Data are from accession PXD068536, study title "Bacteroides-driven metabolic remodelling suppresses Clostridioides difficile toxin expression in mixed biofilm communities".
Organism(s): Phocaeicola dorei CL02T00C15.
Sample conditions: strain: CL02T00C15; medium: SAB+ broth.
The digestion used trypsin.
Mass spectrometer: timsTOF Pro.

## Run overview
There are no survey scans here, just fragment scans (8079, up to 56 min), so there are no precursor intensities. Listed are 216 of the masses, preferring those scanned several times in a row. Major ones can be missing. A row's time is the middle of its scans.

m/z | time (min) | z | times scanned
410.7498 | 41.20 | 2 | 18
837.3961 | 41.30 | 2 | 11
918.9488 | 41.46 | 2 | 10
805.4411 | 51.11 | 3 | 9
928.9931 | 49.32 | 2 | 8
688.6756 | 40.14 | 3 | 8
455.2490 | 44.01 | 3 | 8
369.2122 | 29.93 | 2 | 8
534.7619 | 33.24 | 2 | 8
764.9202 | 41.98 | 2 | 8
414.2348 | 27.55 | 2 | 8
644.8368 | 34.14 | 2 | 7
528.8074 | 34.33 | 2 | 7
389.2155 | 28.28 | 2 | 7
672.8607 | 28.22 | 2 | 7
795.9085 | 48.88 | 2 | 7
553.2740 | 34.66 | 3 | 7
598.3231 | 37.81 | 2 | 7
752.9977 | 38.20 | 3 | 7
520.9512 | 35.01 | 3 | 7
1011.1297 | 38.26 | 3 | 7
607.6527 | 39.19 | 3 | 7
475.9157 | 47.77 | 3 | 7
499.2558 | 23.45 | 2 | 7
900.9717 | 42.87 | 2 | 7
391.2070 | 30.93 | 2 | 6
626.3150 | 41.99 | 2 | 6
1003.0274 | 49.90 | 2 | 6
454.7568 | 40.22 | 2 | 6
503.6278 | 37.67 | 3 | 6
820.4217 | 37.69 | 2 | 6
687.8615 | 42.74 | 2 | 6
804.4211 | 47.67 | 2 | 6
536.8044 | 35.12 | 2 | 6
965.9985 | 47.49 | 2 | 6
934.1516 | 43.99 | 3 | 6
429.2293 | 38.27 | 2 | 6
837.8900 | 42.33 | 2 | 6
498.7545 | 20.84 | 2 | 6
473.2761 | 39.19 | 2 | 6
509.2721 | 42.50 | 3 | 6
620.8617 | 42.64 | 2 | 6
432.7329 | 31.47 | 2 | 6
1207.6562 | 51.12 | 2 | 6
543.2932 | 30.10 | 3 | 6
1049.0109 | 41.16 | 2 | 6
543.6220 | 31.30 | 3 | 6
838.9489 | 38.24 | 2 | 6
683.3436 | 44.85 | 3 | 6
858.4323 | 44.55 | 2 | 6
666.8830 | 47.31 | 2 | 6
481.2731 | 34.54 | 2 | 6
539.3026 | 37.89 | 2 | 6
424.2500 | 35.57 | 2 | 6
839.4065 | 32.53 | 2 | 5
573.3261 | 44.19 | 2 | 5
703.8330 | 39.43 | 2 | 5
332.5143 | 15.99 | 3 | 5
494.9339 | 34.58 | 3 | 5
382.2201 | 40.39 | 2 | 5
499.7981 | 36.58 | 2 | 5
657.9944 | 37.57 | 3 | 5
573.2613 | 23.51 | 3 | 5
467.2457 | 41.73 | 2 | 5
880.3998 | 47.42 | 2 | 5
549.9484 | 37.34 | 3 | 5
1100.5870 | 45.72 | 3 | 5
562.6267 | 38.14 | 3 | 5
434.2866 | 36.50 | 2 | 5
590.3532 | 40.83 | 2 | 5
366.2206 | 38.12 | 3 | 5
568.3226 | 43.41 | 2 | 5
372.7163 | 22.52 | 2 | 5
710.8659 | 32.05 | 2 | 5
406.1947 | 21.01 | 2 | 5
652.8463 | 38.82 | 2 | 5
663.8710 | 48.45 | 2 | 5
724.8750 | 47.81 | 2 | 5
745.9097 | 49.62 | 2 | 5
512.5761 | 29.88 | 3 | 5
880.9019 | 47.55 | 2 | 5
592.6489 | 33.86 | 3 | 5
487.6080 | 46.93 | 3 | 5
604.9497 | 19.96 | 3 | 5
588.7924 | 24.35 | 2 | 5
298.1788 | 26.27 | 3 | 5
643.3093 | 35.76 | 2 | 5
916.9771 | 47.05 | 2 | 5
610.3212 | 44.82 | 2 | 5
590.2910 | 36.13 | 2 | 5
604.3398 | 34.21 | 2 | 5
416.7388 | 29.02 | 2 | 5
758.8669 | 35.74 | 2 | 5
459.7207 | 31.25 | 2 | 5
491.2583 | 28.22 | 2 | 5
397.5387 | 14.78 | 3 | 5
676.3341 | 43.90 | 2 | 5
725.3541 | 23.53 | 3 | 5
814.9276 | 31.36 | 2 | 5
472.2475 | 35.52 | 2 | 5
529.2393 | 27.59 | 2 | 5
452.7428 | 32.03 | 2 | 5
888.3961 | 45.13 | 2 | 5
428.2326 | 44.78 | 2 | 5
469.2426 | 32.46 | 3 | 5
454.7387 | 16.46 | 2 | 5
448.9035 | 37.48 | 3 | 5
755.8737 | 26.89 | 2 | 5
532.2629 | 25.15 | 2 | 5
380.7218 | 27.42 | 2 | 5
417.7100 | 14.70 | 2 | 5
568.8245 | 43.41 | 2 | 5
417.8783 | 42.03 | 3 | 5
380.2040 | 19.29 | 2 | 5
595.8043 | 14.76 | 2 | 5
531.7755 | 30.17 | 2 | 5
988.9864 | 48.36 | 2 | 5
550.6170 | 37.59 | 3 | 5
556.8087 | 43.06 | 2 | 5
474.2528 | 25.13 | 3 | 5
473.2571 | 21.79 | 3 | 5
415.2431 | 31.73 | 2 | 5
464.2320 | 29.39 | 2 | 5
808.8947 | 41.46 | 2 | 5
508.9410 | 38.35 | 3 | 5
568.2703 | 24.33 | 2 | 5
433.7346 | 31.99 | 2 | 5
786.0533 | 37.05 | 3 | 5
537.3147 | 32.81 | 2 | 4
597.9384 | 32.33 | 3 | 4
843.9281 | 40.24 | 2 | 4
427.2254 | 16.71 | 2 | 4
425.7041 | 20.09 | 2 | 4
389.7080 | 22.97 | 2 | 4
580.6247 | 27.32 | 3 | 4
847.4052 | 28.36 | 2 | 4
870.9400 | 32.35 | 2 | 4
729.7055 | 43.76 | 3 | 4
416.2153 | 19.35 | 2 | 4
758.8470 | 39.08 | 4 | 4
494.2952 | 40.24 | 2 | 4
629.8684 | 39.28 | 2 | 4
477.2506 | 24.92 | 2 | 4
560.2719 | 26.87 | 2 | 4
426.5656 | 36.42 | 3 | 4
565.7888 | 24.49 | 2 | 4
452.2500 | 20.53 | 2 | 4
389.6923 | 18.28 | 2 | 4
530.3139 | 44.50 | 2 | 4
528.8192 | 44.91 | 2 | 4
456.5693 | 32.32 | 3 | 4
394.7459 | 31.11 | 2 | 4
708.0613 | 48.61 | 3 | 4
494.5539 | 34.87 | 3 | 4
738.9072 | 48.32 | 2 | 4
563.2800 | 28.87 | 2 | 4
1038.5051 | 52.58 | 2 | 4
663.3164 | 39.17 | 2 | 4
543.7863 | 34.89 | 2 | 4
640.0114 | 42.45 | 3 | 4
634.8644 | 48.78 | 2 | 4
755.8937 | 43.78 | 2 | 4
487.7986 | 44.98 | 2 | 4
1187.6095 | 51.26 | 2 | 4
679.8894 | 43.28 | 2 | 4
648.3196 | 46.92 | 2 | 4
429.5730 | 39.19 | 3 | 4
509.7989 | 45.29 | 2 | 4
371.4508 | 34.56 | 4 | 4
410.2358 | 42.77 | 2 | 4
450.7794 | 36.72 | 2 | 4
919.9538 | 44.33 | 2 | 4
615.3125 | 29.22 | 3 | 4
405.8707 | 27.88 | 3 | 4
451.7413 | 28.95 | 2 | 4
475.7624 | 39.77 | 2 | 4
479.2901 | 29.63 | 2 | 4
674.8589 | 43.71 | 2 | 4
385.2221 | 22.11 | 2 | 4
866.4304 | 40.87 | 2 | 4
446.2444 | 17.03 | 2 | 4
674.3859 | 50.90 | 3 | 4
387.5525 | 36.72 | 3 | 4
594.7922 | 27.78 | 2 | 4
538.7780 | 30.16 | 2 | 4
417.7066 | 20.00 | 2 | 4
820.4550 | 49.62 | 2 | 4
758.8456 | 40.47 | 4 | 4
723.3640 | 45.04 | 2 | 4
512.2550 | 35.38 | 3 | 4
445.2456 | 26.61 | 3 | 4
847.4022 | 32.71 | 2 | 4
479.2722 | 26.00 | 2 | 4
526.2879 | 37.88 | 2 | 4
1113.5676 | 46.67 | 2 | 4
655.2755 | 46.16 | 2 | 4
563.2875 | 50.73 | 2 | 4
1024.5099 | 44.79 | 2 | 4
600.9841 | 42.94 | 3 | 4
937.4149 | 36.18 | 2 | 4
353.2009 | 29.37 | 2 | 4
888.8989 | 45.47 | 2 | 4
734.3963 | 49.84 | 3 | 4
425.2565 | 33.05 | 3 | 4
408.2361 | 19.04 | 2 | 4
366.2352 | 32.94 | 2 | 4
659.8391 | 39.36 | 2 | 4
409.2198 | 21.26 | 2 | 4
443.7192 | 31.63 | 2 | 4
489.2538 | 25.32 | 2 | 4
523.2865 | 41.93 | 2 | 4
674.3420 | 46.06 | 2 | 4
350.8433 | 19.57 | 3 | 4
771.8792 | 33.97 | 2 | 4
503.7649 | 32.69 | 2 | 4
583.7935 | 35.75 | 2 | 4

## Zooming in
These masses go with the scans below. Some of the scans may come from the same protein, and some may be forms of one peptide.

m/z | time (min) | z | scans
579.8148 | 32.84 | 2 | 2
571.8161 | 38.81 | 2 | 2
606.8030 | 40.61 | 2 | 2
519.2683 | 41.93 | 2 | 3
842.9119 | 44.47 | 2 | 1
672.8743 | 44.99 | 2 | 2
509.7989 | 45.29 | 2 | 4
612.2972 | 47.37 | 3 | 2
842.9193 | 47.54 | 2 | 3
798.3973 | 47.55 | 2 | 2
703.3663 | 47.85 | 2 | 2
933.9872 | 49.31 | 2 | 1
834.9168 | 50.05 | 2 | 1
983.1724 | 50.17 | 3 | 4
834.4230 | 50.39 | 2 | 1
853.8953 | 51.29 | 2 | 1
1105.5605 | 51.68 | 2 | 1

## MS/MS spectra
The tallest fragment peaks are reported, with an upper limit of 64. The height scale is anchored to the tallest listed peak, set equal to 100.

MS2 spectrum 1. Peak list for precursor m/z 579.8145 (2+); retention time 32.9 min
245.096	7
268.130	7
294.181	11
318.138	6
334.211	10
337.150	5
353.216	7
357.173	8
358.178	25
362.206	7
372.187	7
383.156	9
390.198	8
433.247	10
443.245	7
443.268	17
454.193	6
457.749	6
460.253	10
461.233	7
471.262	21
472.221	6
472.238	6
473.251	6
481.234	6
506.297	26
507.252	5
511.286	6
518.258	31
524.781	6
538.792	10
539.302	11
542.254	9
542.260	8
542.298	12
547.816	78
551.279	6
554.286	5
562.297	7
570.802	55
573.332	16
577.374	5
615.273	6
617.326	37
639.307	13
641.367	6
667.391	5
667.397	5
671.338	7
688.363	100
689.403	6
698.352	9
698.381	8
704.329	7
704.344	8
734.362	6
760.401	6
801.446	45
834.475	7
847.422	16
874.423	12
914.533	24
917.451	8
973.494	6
Peaks accounted for: 390.198 [y3 +ENK] | 461.233 [y4 +A] | 518.258 [y5 +G] | 617.326 [y6 +V] | 688.363 [y7 +A] | 801.446 [y8 +I] | 914.533 [y9 +L] | 506.297 [y10++ +P] | 245.096 [b2 +M(+15.99)P] | 358.178 [b3 +L] | 471.262 [b4 +I] | 542.298 [b5 +A] | 641.367 [b6 +V] | 698.381 [b7 +G] | 372.187 [y3-H2O] | 671.338 [y7-NH3] | 294.181 [b3-CH4SO] | 577.374 [b6-CH4SO] | 834.475 [b9-CH4SO] | 443.268 [a4] | 547.816 [precursor-CH4SO++] | 570.802 [precursor-H2O++]
Call: M(+15.99)PLIAVGAENK (almost certain)
From: DUF4925 domain-containing protein (E1I98_18895, A0A1Y4PBX1)

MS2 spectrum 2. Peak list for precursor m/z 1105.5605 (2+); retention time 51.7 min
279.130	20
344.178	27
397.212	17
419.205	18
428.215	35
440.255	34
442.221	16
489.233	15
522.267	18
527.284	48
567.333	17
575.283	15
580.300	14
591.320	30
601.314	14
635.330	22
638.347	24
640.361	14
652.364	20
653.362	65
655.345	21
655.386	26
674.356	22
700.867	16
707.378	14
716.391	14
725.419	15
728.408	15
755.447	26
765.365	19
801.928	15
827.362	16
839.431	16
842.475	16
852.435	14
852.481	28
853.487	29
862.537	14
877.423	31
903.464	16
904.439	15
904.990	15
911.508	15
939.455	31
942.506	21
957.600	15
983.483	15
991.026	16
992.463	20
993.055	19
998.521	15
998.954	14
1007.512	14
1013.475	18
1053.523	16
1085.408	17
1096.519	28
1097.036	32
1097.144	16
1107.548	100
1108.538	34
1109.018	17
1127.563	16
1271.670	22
Peaks accounted for: none
Call: none found

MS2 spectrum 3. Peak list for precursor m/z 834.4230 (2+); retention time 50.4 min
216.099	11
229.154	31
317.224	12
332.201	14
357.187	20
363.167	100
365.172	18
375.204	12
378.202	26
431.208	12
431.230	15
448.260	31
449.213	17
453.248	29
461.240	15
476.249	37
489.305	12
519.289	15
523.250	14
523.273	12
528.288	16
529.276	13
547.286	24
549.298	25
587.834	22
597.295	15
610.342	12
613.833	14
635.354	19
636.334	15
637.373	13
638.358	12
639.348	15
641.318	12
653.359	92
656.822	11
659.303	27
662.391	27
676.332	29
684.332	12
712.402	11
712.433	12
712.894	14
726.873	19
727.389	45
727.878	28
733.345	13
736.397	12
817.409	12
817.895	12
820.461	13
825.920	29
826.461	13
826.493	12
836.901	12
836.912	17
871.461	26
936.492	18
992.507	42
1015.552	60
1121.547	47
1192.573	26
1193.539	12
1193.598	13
Peaks accounted for: 317.224 [y3 +IGK] | 448.260 [y4 +M] | 549.298 [y5 +T] | 662.391 [y6 +L] | 820.461 [y8 +SA] | 992.507 [y10 +GD] | 1121.547 [y11 +E] | 1192.573 [y12 +A] | 726.873 [y14++ +FL] | 216.099 [b2 +TN] | 363.167 [b3 +F] | 476.249 [b4 +L] | 547.286 [b5 +A] | 676.332 [b6 +E] | 733.345 [b7 +G] | 431.230 [y4-NH3] | 529.276 [b5-H2O] | 659.303 [b6-NH3] | 519.289 [a5] | 375.204 [internal NFL] | 461.240 [internal FLAE]
Call: TNFLAEGDSALTMIGK (almost certain)
From: Copper homeostasis protein (FSA04_12945, A0A5C6L207)

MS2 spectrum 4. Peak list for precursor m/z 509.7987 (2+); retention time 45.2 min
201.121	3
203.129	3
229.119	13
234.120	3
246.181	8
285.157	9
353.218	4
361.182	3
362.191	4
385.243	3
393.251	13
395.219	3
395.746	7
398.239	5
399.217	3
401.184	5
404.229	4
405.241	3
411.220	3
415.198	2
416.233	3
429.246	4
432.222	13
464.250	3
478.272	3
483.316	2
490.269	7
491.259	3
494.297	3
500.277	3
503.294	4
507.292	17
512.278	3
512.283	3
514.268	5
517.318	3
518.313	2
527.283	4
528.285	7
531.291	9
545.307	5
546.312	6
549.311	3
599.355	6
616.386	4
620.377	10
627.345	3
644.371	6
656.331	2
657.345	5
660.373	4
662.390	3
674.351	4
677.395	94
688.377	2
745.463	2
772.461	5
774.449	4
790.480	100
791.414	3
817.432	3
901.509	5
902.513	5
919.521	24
Peaks accounted for: 246.181 [y2 +VK] | 393.251 [y3 +F] | 507.292 [y4 +N] | 620.377 [y5 +L] | 677.395 [y6 +G] | 790.480 [y7 +I] | 395.746 [y7++] | 919.521 [y8 +E] | 229.119 [b2 +VE] | 399.217 [b4 +IG] | 490.269 [y4-NH3] | 660.373 [y6-NH3] | 901.509 [y8-H2O] | 902.513 [y8-NH3] | 494.297 [b5-H2O] | 201.121 [a2] | 285.157 [internal GLN] | 398.239 [internal IGLN] | 432.222 [internal GLNF]
Call: VEIGLNFVK (almost certain)
From: DUF4925 domain-containing protein (E1I98_18895, A0A1Y4PBX1)

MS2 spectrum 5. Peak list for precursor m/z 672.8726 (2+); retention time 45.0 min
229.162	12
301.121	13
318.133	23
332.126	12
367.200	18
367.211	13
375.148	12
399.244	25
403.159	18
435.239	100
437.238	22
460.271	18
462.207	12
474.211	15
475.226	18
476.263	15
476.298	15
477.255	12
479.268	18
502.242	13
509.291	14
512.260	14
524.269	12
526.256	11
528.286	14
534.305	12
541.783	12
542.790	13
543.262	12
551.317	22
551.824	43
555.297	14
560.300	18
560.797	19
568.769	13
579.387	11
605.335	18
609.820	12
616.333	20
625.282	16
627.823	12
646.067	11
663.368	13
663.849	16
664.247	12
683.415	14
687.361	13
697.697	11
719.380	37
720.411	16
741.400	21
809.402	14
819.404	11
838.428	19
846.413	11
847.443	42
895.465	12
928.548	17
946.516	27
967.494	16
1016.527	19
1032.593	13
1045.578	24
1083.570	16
Peaks accounted for: 435.239 [y3 +PYR] | 534.305 [y4 +V] | 605.335 [y5 +A] | 719.380 [y6 +N] | 847.443 [y7 +Q] | 946.516 [y8 +V] | 1045.578 [y9 +V] | 616.333 [y10++ +W] | 399.244 [b3 +LWV]
Call: LWVVQNAVPYR (almost certain)
From: NigD-like protein (F2Y51_05070, A0A4Q5HYI8)

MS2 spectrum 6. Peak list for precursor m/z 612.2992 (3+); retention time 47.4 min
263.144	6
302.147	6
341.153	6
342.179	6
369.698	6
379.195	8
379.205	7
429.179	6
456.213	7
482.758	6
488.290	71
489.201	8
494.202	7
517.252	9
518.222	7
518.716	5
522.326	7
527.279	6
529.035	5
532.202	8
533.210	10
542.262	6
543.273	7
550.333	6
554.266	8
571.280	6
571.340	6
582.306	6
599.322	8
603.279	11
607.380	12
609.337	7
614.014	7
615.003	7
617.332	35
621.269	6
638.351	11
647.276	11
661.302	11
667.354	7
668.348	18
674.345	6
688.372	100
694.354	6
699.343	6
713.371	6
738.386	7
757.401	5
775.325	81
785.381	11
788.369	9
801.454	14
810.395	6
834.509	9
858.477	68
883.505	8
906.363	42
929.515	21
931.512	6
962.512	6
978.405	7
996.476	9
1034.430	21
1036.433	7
Peaks accounted for: 488.290 [y4] | 617.332 [y5 +E] | 688.372 [y6 +A] | 801.454 [y7 +L] | 858.477 [y8 +G] | 929.515 [y9 +A] | 456.213 [b4] | 603.279 [b5 +F] | 302.147 [b5++] | 775.325 [b7 +GD] | 906.363 [b8 +M] | 489.201 [b9++ +A] | 1034.430 [b10 +G] | 599.322 [y5-H2O] | 429.179 [internal AEPM] | 532.202 [internal PDFGD]
Call: KDPDFGDMAGLAEPMLK (almost certain)
From: DUF4925 domain-containing protein (E1I98_18895, A0A1Y4PBX1)

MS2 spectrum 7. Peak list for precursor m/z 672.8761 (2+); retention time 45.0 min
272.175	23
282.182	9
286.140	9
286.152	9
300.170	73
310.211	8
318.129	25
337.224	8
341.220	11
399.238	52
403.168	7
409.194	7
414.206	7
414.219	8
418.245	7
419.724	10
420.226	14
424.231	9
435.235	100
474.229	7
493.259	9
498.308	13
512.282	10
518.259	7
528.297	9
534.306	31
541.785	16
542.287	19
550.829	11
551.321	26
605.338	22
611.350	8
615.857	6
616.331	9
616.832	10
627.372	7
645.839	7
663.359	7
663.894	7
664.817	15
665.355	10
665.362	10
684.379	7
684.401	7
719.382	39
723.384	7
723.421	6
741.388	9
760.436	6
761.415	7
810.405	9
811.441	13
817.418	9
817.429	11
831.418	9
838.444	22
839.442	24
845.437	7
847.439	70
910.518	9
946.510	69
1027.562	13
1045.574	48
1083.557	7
Same precursor as scan 5 and at about the same time. Recurring here: that scan's y3, y4, y5, y6, y7, y8, y9 and y10++.
Peaks accounted for: 435.235 [y3 +PYR] | 534.306 [y4 +V] | 605.338 [y5 +A] | 719.382 [y6 +N] | 847.439 [y7 +Q] | 424.231 [y7++] | 946.510 [y8 +V] | 1045.574 [y9 +V] | 616.331 [y10++ +W] | 300.170 [b2 +LW] | 399.238 [b3 +V] | 498.308 [b4 +V] | 811.441 [b7 +QNA] | 910.518 [b8 +V] | 723.384 [b6-NH3] | 272.175 [a2] | 286.152 [internal WV] | 616.832 [y10++ isotope]
Call: LWVVQNAVPYR (almost certain)
From: NigD-like protein (F2Y51_05070, A0A4Q5HYI8)

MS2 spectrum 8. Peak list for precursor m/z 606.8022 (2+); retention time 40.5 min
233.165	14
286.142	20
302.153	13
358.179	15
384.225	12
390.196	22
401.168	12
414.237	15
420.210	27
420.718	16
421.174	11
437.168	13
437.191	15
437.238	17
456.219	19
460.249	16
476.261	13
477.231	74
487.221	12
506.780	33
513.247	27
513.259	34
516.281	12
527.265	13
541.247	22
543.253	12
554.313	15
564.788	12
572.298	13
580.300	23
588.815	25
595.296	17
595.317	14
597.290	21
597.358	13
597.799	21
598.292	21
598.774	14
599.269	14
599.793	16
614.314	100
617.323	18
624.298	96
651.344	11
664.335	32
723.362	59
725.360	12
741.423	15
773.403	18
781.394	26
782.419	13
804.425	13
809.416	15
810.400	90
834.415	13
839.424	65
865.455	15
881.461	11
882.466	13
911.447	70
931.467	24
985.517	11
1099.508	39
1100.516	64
Peaks accounted for: 390.196 [y4] | 477.231 [y5 +S] | 624.298 [y6 +F] | 723.362 [y7 +V] | 810.400 [y8 +S] | 911.447 [y9 +T] | 1099.508 [y11 +GM] | 302.153 [b3 +IGM] | 541.247 [y11-H2O++] | 597.799 [precursor-H2O++] | 598.292 [precursor-NH3++] | 421.174 [internal FSAD]
Call: IGMTSVFSADGK (almost certain)
From: Large ribosomal subunit protein uL3 (rplC, A0A076J191)

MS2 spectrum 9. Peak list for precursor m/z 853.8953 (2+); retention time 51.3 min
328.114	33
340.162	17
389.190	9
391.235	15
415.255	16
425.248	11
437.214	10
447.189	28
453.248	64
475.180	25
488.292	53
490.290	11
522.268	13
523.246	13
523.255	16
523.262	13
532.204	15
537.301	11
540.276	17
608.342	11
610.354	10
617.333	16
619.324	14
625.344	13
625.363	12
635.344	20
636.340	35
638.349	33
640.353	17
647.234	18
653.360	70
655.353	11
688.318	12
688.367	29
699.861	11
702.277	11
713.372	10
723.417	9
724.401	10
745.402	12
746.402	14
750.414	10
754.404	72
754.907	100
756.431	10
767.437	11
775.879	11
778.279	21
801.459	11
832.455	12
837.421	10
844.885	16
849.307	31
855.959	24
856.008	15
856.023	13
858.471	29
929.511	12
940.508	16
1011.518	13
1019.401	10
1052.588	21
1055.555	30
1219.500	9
Against scan 6, the neutral mass is about 128.10 Da lighter. Shared peaks include scan 6's y4, y5, y6, y7, y8 and y9. Moved by the same mass: scan 6's b4 to 328.114 (b3 here), b5 to 475.180 (b4 here), b7 to 647.234 (b6 here), b8 to 778.279 (b7 here).
Peaks accounted for: 391.235 [y3 +MLK] | 488.292 [y4 +P] | 617.333 [y5 +E] | 688.367 [y6 +A] | 801.459 [y7 +L] | 858.471 [y8 +G] | 929.511 [y9 +A] | 328.114 [b3 +DPD] | 475.180 [b4 +F] | 532.204 [b5 +G] | 647.234 [b6 +D] | 778.279 [b7 +M] | 849.307 [b8 +A] | 1019.401 [b10 +GL] | 1219.500 [b12 +AE] | 522.268 [y10-NH3++] | 447.189 [a4] | 844.885 [precursor-H2O++]
Call: DPDFGDMAGLAEPMLK (almost certain)
From: DUF4925 domain-containing protein (E1I98_18895, A0A1Y4PBX1)

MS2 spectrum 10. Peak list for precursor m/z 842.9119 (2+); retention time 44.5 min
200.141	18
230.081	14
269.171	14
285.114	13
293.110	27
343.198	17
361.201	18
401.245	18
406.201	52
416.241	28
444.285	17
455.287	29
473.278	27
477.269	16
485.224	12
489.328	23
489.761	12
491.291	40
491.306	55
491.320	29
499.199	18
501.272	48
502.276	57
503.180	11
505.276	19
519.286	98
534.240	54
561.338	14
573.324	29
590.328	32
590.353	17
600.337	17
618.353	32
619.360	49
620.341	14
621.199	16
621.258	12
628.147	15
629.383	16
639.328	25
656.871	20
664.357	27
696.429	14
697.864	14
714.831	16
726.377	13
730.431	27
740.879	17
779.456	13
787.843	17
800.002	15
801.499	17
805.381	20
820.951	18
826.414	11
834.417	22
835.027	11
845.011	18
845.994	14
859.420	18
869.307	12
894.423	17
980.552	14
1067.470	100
Peaks accounted for: 1067.470 [y9] | 534.240 [y9++] | 293.110 [b2 +EY] | 406.201 [b3 +I] | 519.286 [b4 +L] | 618.353 [b5 +V] | 501.272 [b4-H2O] | 600.337 [b5-H2O] | 491.291 [a4] | 590.353 [a5]
Call: EYILVPEMTVTM(+15.99)DK (about even); or EYILVPEM(+15.99)TVTMDK (about even)
From: DUF3836 domain-containing protein (FSA04_02825, A0A5C6K1L8)

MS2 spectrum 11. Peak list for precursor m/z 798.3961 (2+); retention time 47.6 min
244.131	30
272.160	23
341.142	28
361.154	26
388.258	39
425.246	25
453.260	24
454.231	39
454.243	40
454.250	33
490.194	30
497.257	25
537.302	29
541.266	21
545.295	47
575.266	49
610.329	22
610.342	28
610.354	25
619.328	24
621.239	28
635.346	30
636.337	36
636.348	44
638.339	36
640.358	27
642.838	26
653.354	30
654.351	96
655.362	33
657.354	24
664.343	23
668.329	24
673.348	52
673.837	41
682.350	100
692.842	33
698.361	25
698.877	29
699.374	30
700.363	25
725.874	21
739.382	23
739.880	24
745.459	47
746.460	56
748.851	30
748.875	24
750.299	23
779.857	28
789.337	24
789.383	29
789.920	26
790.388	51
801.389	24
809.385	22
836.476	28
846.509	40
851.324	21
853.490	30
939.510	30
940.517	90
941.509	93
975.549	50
Peaks accounted for: 388.258 [y4] | 745.459 [y7 +PFI] | 846.509 [y8 +T] | 975.549 [y9 +E] | 682.350 [y12++ +QEM] | 361.154 [b3 +TMQ] | 490.194 [b4 +E] | 621.239 [b5 +M] | 851.324 [b7 +ET] | 673.348 [y12-H2O++] | 673.837 [y12-NH3++] | 789.383 [precursor-H2O++]
Call: TMQEMETPFIIAGK (almost certain)
From: Alkaline phosphatase (KSU80_20740, A0AB35CEJ7)

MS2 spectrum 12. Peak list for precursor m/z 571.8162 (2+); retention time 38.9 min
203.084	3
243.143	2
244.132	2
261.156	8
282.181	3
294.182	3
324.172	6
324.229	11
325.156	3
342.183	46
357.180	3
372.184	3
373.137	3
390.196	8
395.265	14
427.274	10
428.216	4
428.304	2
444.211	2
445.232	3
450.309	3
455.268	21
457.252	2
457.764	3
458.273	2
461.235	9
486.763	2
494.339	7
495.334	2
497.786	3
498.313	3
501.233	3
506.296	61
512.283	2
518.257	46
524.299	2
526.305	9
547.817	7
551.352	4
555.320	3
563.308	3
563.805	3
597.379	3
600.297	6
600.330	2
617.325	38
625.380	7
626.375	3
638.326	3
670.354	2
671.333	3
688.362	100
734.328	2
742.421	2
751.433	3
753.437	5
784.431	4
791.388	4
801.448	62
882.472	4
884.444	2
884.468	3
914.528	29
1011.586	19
Compared with scan 1, this peptide measures about 16.00 Da lighter. Recurring here: that scan's y3, y4, y5, y6, y7, y8, y9 and y10++. Shifted by that mass: scan 1's b3 to 342.183, b4 to 455.268, b5 to 526.305, b6 to 625.380.
Peaks accounted for: 261.156 [y2 +NK] | 390.196 [y3 +E] | 461.235 [y4 +A] | 518.257 [y5 +G] | 617.325 [y6 +V] | 688.362 [y7 +A] | 801.448 [y8 +I] | 914.528 [y9 +L] | 457.764 [y9++] | 1011.586 [y10 +P] | 506.296 [y10++] | 342.183 [b3 +MPL] | 455.268 [b4 +I] | 526.305 [b5 +A] | 625.380 [b6 +V] | 753.437 [b8 +GA] | 882.472 [b9 +E] | 243.143 [y2-H2O] | 244.132 [y2-NH3] | 372.184 [y3-H2O] | 444.211 [y4-NH3] | 501.233 [y5-NH3] | 600.297 [y6-NH3] | 670.354 [y7-H2O] | 671.333 [y7-NH3] | 784.431 [y8-NH3] | 497.786 [y10-NH3++] | 324.172 [b3-H2O] | 427.274 [a4] | 498.313 [a5] | 597.379 [a6] | 563.308 [precursor-NH3++] | 324.229 [internal PLI] | 395.265 [internal PLIA] | 551.352 [internal PLIAVG] | 563.805 [precursor-NH3++ isotope]
Call: MPLIAVGAENK (almost certain)
From: DUF4925 domain-containing protein (E1I98_18895, A0A1Y4PBX1)

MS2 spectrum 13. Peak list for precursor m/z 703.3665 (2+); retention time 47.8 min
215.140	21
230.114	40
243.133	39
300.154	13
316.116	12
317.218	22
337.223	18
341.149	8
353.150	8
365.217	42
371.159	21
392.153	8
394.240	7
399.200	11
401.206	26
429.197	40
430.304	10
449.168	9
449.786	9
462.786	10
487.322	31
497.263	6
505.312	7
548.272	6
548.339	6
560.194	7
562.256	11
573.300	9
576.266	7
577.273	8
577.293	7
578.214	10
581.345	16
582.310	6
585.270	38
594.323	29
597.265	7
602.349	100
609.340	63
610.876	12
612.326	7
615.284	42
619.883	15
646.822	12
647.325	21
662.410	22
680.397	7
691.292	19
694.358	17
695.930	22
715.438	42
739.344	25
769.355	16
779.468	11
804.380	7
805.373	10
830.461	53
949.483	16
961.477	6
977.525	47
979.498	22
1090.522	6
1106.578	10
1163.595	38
Peaks accounted for: 317.218 [y3 +LGK] | 430.304 [y4 +I] | 487.322 [y5 +G] | 602.349 [y6 +N(+0.98)] | 715.438 [y7 +L] | 830.461 [y8 +D] | 977.525 [y9 +F] | 1106.578 [y10 +E] | 1163.595 [y11 +G] | 646.822 [y12++ +E] | 243.133 [b2 +LE] | 300.154 [b3 +G] | 429.197 [b4 +E] | 576.266 [b5 +F] | 691.292 [b6 +D] | 804.380 [b7 +L] | 573.300 [y11-H2O++] | 215.140 [a2] | 401.206 [a4] | 548.272 [a5] | 694.358 [precursor-H2O++] | 316.116 [internal EGE] | 449.168 [internal GEFD]
Call: LEGEFDLN(+0.98)GILGK (almost certain)
From: DUF4925 domain-containing protein (E1I98_18895, A0A1Y4PBX1)

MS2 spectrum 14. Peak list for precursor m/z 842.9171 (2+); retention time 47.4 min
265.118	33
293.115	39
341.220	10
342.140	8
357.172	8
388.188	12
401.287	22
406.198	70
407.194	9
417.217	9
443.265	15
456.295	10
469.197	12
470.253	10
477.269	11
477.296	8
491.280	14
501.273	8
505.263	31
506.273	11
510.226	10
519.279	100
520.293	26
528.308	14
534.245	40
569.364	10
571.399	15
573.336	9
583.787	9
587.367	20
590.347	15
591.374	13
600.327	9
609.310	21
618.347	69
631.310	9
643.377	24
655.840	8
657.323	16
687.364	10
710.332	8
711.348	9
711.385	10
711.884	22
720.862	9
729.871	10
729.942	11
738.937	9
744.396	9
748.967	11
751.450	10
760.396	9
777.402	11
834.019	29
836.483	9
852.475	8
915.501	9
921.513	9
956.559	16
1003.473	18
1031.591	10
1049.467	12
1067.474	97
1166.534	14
Peaks accounted for: 510.226 [y4] | 710.332 [y6 +TV] | 1067.474 [y9 +PEM] | 534.245 [y9++] | 1166.534 [y10 +V] | 293.115 [b2 +EY] | 406.198 [b3 +I] | 519.279 [b4 +L] | 618.347 [b5 +V] | 1003.473 [y9-CH4SO] | 1049.467 [y9-H2O] | 631.310 [y11-H2O++] | 388.188 [b3-H2O] | 501.273 [b4-H2O] | 265.118 [a2]
Call: EYILVPEMTVTM(+15.99)DK (highly likely)
From: DUF3836 domain-containing protein (FSA04_02825, A0A5C6K1L8)

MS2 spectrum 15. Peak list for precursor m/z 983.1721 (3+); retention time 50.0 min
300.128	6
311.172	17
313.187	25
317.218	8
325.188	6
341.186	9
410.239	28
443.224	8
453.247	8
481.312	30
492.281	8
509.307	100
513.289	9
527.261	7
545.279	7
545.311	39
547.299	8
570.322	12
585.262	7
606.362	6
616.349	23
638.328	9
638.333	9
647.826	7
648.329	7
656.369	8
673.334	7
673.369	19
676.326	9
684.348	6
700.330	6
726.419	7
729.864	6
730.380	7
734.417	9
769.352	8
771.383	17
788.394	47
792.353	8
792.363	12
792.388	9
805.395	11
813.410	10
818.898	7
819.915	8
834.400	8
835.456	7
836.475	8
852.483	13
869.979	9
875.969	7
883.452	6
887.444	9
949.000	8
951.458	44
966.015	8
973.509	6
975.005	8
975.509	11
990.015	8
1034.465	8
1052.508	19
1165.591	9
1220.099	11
Peaks accounted for: 317.218 [y3 +LGK] | 545.311 [y5 +PM] | 616.349 [y6 +A] | 673.369 [y7 +G] | 788.394 [y8 +N(+0.98)] | 951.458 [y9 +Y] | 1052.508 [y10 +T] | 1165.591 [y11 +L] | 1220.099 [y23++] | 313.187 [b3 +VVN] | 410.239 [b4 +P] | 509.307 [b5 +V] | 606.362 [b6 +P] | 734.417 [b7 +Q] | 638.328 [y12-H2O++] | 492.281 [b5-NH3] | 481.312 [a5] | 311.172 [internal VNP] | 325.188 [internal VPQ] | 676.326 [internal PQTTFT]
Call: VVNPVPQTTFTGENGLQLTYN(+0.98)GAPMLGK (almost certain)
From: DUF4925 domain-containing protein (E1I98_18895, A0A1Y4PBX1)

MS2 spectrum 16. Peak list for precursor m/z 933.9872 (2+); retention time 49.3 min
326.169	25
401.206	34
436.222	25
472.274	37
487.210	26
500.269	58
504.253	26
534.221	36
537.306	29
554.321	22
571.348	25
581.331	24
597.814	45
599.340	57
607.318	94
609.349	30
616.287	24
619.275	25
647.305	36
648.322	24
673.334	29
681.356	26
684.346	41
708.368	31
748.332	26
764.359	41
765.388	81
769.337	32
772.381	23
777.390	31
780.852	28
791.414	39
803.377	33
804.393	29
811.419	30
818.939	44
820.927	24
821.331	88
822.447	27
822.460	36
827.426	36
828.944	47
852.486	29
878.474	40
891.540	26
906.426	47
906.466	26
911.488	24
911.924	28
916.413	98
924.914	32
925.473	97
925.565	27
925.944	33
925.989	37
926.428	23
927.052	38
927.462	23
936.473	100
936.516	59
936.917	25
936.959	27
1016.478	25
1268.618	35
Peaks accounted for: 607.318 [y5] | 708.368 [y6 +T] | 765.388 [y7 +G] | 878.474 [y8 +I] | 1268.618 [y11 +FDQ] | 684.346 [y12++ +V] | 818.939 [y15++ +LGV] | 401.206 [b4] | 500.269 [b5 +V] | 599.340 [b6 +V] | 326.169 [b3-H2O] | 581.331 [b6-H2O] | 472.274 [a5] | 571.348 [a6] | 925.473 [precursor-NH3++]
Call: ETLGVVFDQIGTPTYAR (almost certain)
From: dTDP-4-dehydrorhamnose reductase (rfbD, A0A076IS79)

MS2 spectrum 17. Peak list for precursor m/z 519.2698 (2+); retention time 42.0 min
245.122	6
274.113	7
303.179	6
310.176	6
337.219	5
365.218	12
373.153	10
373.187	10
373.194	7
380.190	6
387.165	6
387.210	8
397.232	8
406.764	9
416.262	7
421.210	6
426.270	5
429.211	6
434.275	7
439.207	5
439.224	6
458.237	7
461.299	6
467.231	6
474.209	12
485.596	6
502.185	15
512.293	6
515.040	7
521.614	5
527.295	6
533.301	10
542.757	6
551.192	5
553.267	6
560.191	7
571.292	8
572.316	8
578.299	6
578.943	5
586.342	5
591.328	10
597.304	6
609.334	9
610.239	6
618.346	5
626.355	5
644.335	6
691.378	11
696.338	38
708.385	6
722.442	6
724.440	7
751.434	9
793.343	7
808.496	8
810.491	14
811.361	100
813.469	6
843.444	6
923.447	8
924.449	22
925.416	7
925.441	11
Peaks accounted for: 310.176 [y2 +YK] | 439.224 [y3 +E] | 696.338 [y5 +WA] | 811.361 [y6 +D] | 924.449 [y7 +I] | 421.210 [y3-H2O] | 793.343 [y6-H2O] | 373.153 [internal DWA] | 387.165 [internal WAE]
Call: LIDWAEYK (almost certain)
From: Acetyl-CoA hydrolase (CE91St7_13650, A0A076IJ84)

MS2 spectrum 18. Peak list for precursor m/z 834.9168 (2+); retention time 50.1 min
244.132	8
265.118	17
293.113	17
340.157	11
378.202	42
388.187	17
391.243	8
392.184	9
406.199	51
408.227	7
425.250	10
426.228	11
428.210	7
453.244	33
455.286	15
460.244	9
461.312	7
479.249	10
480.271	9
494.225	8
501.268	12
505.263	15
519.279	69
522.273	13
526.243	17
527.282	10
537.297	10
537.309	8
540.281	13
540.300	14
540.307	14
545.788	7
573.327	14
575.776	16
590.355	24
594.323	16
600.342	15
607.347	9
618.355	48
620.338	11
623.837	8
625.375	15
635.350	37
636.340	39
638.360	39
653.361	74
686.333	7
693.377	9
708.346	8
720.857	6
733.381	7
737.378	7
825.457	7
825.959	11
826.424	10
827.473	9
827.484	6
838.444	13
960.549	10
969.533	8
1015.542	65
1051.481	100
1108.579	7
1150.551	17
Relative to scan 14, the neutral mass is about 16.00 Da lighter. The peaks in common include that scan's b2, b3, b4 and b5. Moved by the same mass, divided by the ion's charge: that scan's y4 to 494.225, y9 to 1051.481, y9++ to 526.243, y10 to 1150.551.
Peaks accounted for: 494.225 [y4] | 1051.481 [y9] | 526.243 [y9++] | 1150.551 [y10 +V] | 575.776 [y10++] | 293.113 [b2 +EY] | 406.199 [b3 +I] | 519.279 [b4 +L] | 618.355 [b5 +V] | 244.132 [y2-H2O] | 388.187 [b3-H2O] | 501.268 [b4-H2O] | 600.342 [b5-H2O] | 826.424 [b7-H2O] | 265.118 [a2] | 378.202 [a3] | 590.355 [a5]
Call: EYILVPEMTVTMDK (highly likely)
From: DUF3836 domain-containing protein (FSA04_02825, A0A5C6K1L8)

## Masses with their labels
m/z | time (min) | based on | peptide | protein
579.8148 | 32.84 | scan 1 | M(+15.99)PLIAVGAENK | DUF4925 domain-containing protein (A0A1Y4PBX1)
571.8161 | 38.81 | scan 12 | MPLIAVGAENK | DUF4925 domain-containing protein (A0A1Y4PBX1)
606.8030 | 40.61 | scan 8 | IGMTSVFSADGK | rplC
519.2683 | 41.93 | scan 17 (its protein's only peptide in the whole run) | LIDWAEYK | Acetyl-CoA hydrolase (A0A076IJ84) (rests on one peptide)
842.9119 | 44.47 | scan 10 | EYILVPEMTVTM(+15.99)DK (site uncertain) | DUF3836 domain-containing protein (A0A5C6K1L8)
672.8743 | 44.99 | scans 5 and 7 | LWVVQNAVPYR | NigD-like protein (A0A4Q5HYI8)
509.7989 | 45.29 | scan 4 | VEIGLNFVK | DUF4925 domain-containing protein (A0A1Y4PBX1)
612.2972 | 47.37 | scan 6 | KDPDFGDMAGLAEPMLK | DUF4925 domain-containing protein (A0A1Y4PBX1)
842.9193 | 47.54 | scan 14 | EYILVPEMTVTM(+15.99)DK | DUF3836 domain-containing protein (A0A5C6K1L8)
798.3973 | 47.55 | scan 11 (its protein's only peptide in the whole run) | TMQEMETPFIIAGK | Alkaline phosphatase (A0AB35CEJ7) (rests on one peptide)
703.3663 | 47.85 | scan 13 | LEGEFDLN(+0.98)GILGK | DUF4925 domain-containing protein (A0A1Y4PBX1)
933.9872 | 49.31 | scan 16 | ETLGVVFDQIGTPTYAR | rfbD
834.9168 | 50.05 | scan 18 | EYILVPEMTVTMDK | DUF3836 domain-containing protein (A0A5C6K1L8)
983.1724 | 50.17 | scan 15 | VVNPVPQTTFTGENGLQLTYN(+0.98)GAPMLGK | DUF4925 domain-containing protein (A0A1Y4PBX1)
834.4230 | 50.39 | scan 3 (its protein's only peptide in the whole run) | TNFLAEGDSALTMIGK | Copper homeostasis protein (A0A5C6L207) (rests on one peptide)
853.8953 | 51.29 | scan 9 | DPDFGDMAGLAEPMLK | DUF4925 domain-containing protein (A0A1Y4PBX1)
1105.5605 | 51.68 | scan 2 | unknown | -

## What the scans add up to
- Scans 1, 4, 6, 9, 12, 13 and 15: 6 peptides of DUF4925 domain-containing protein (E1I98_18895, A0A1Y4PBX1). These scans cover residues 29-56, 74-86, 212-222, 364-380 and 392-400 of its 400 residues.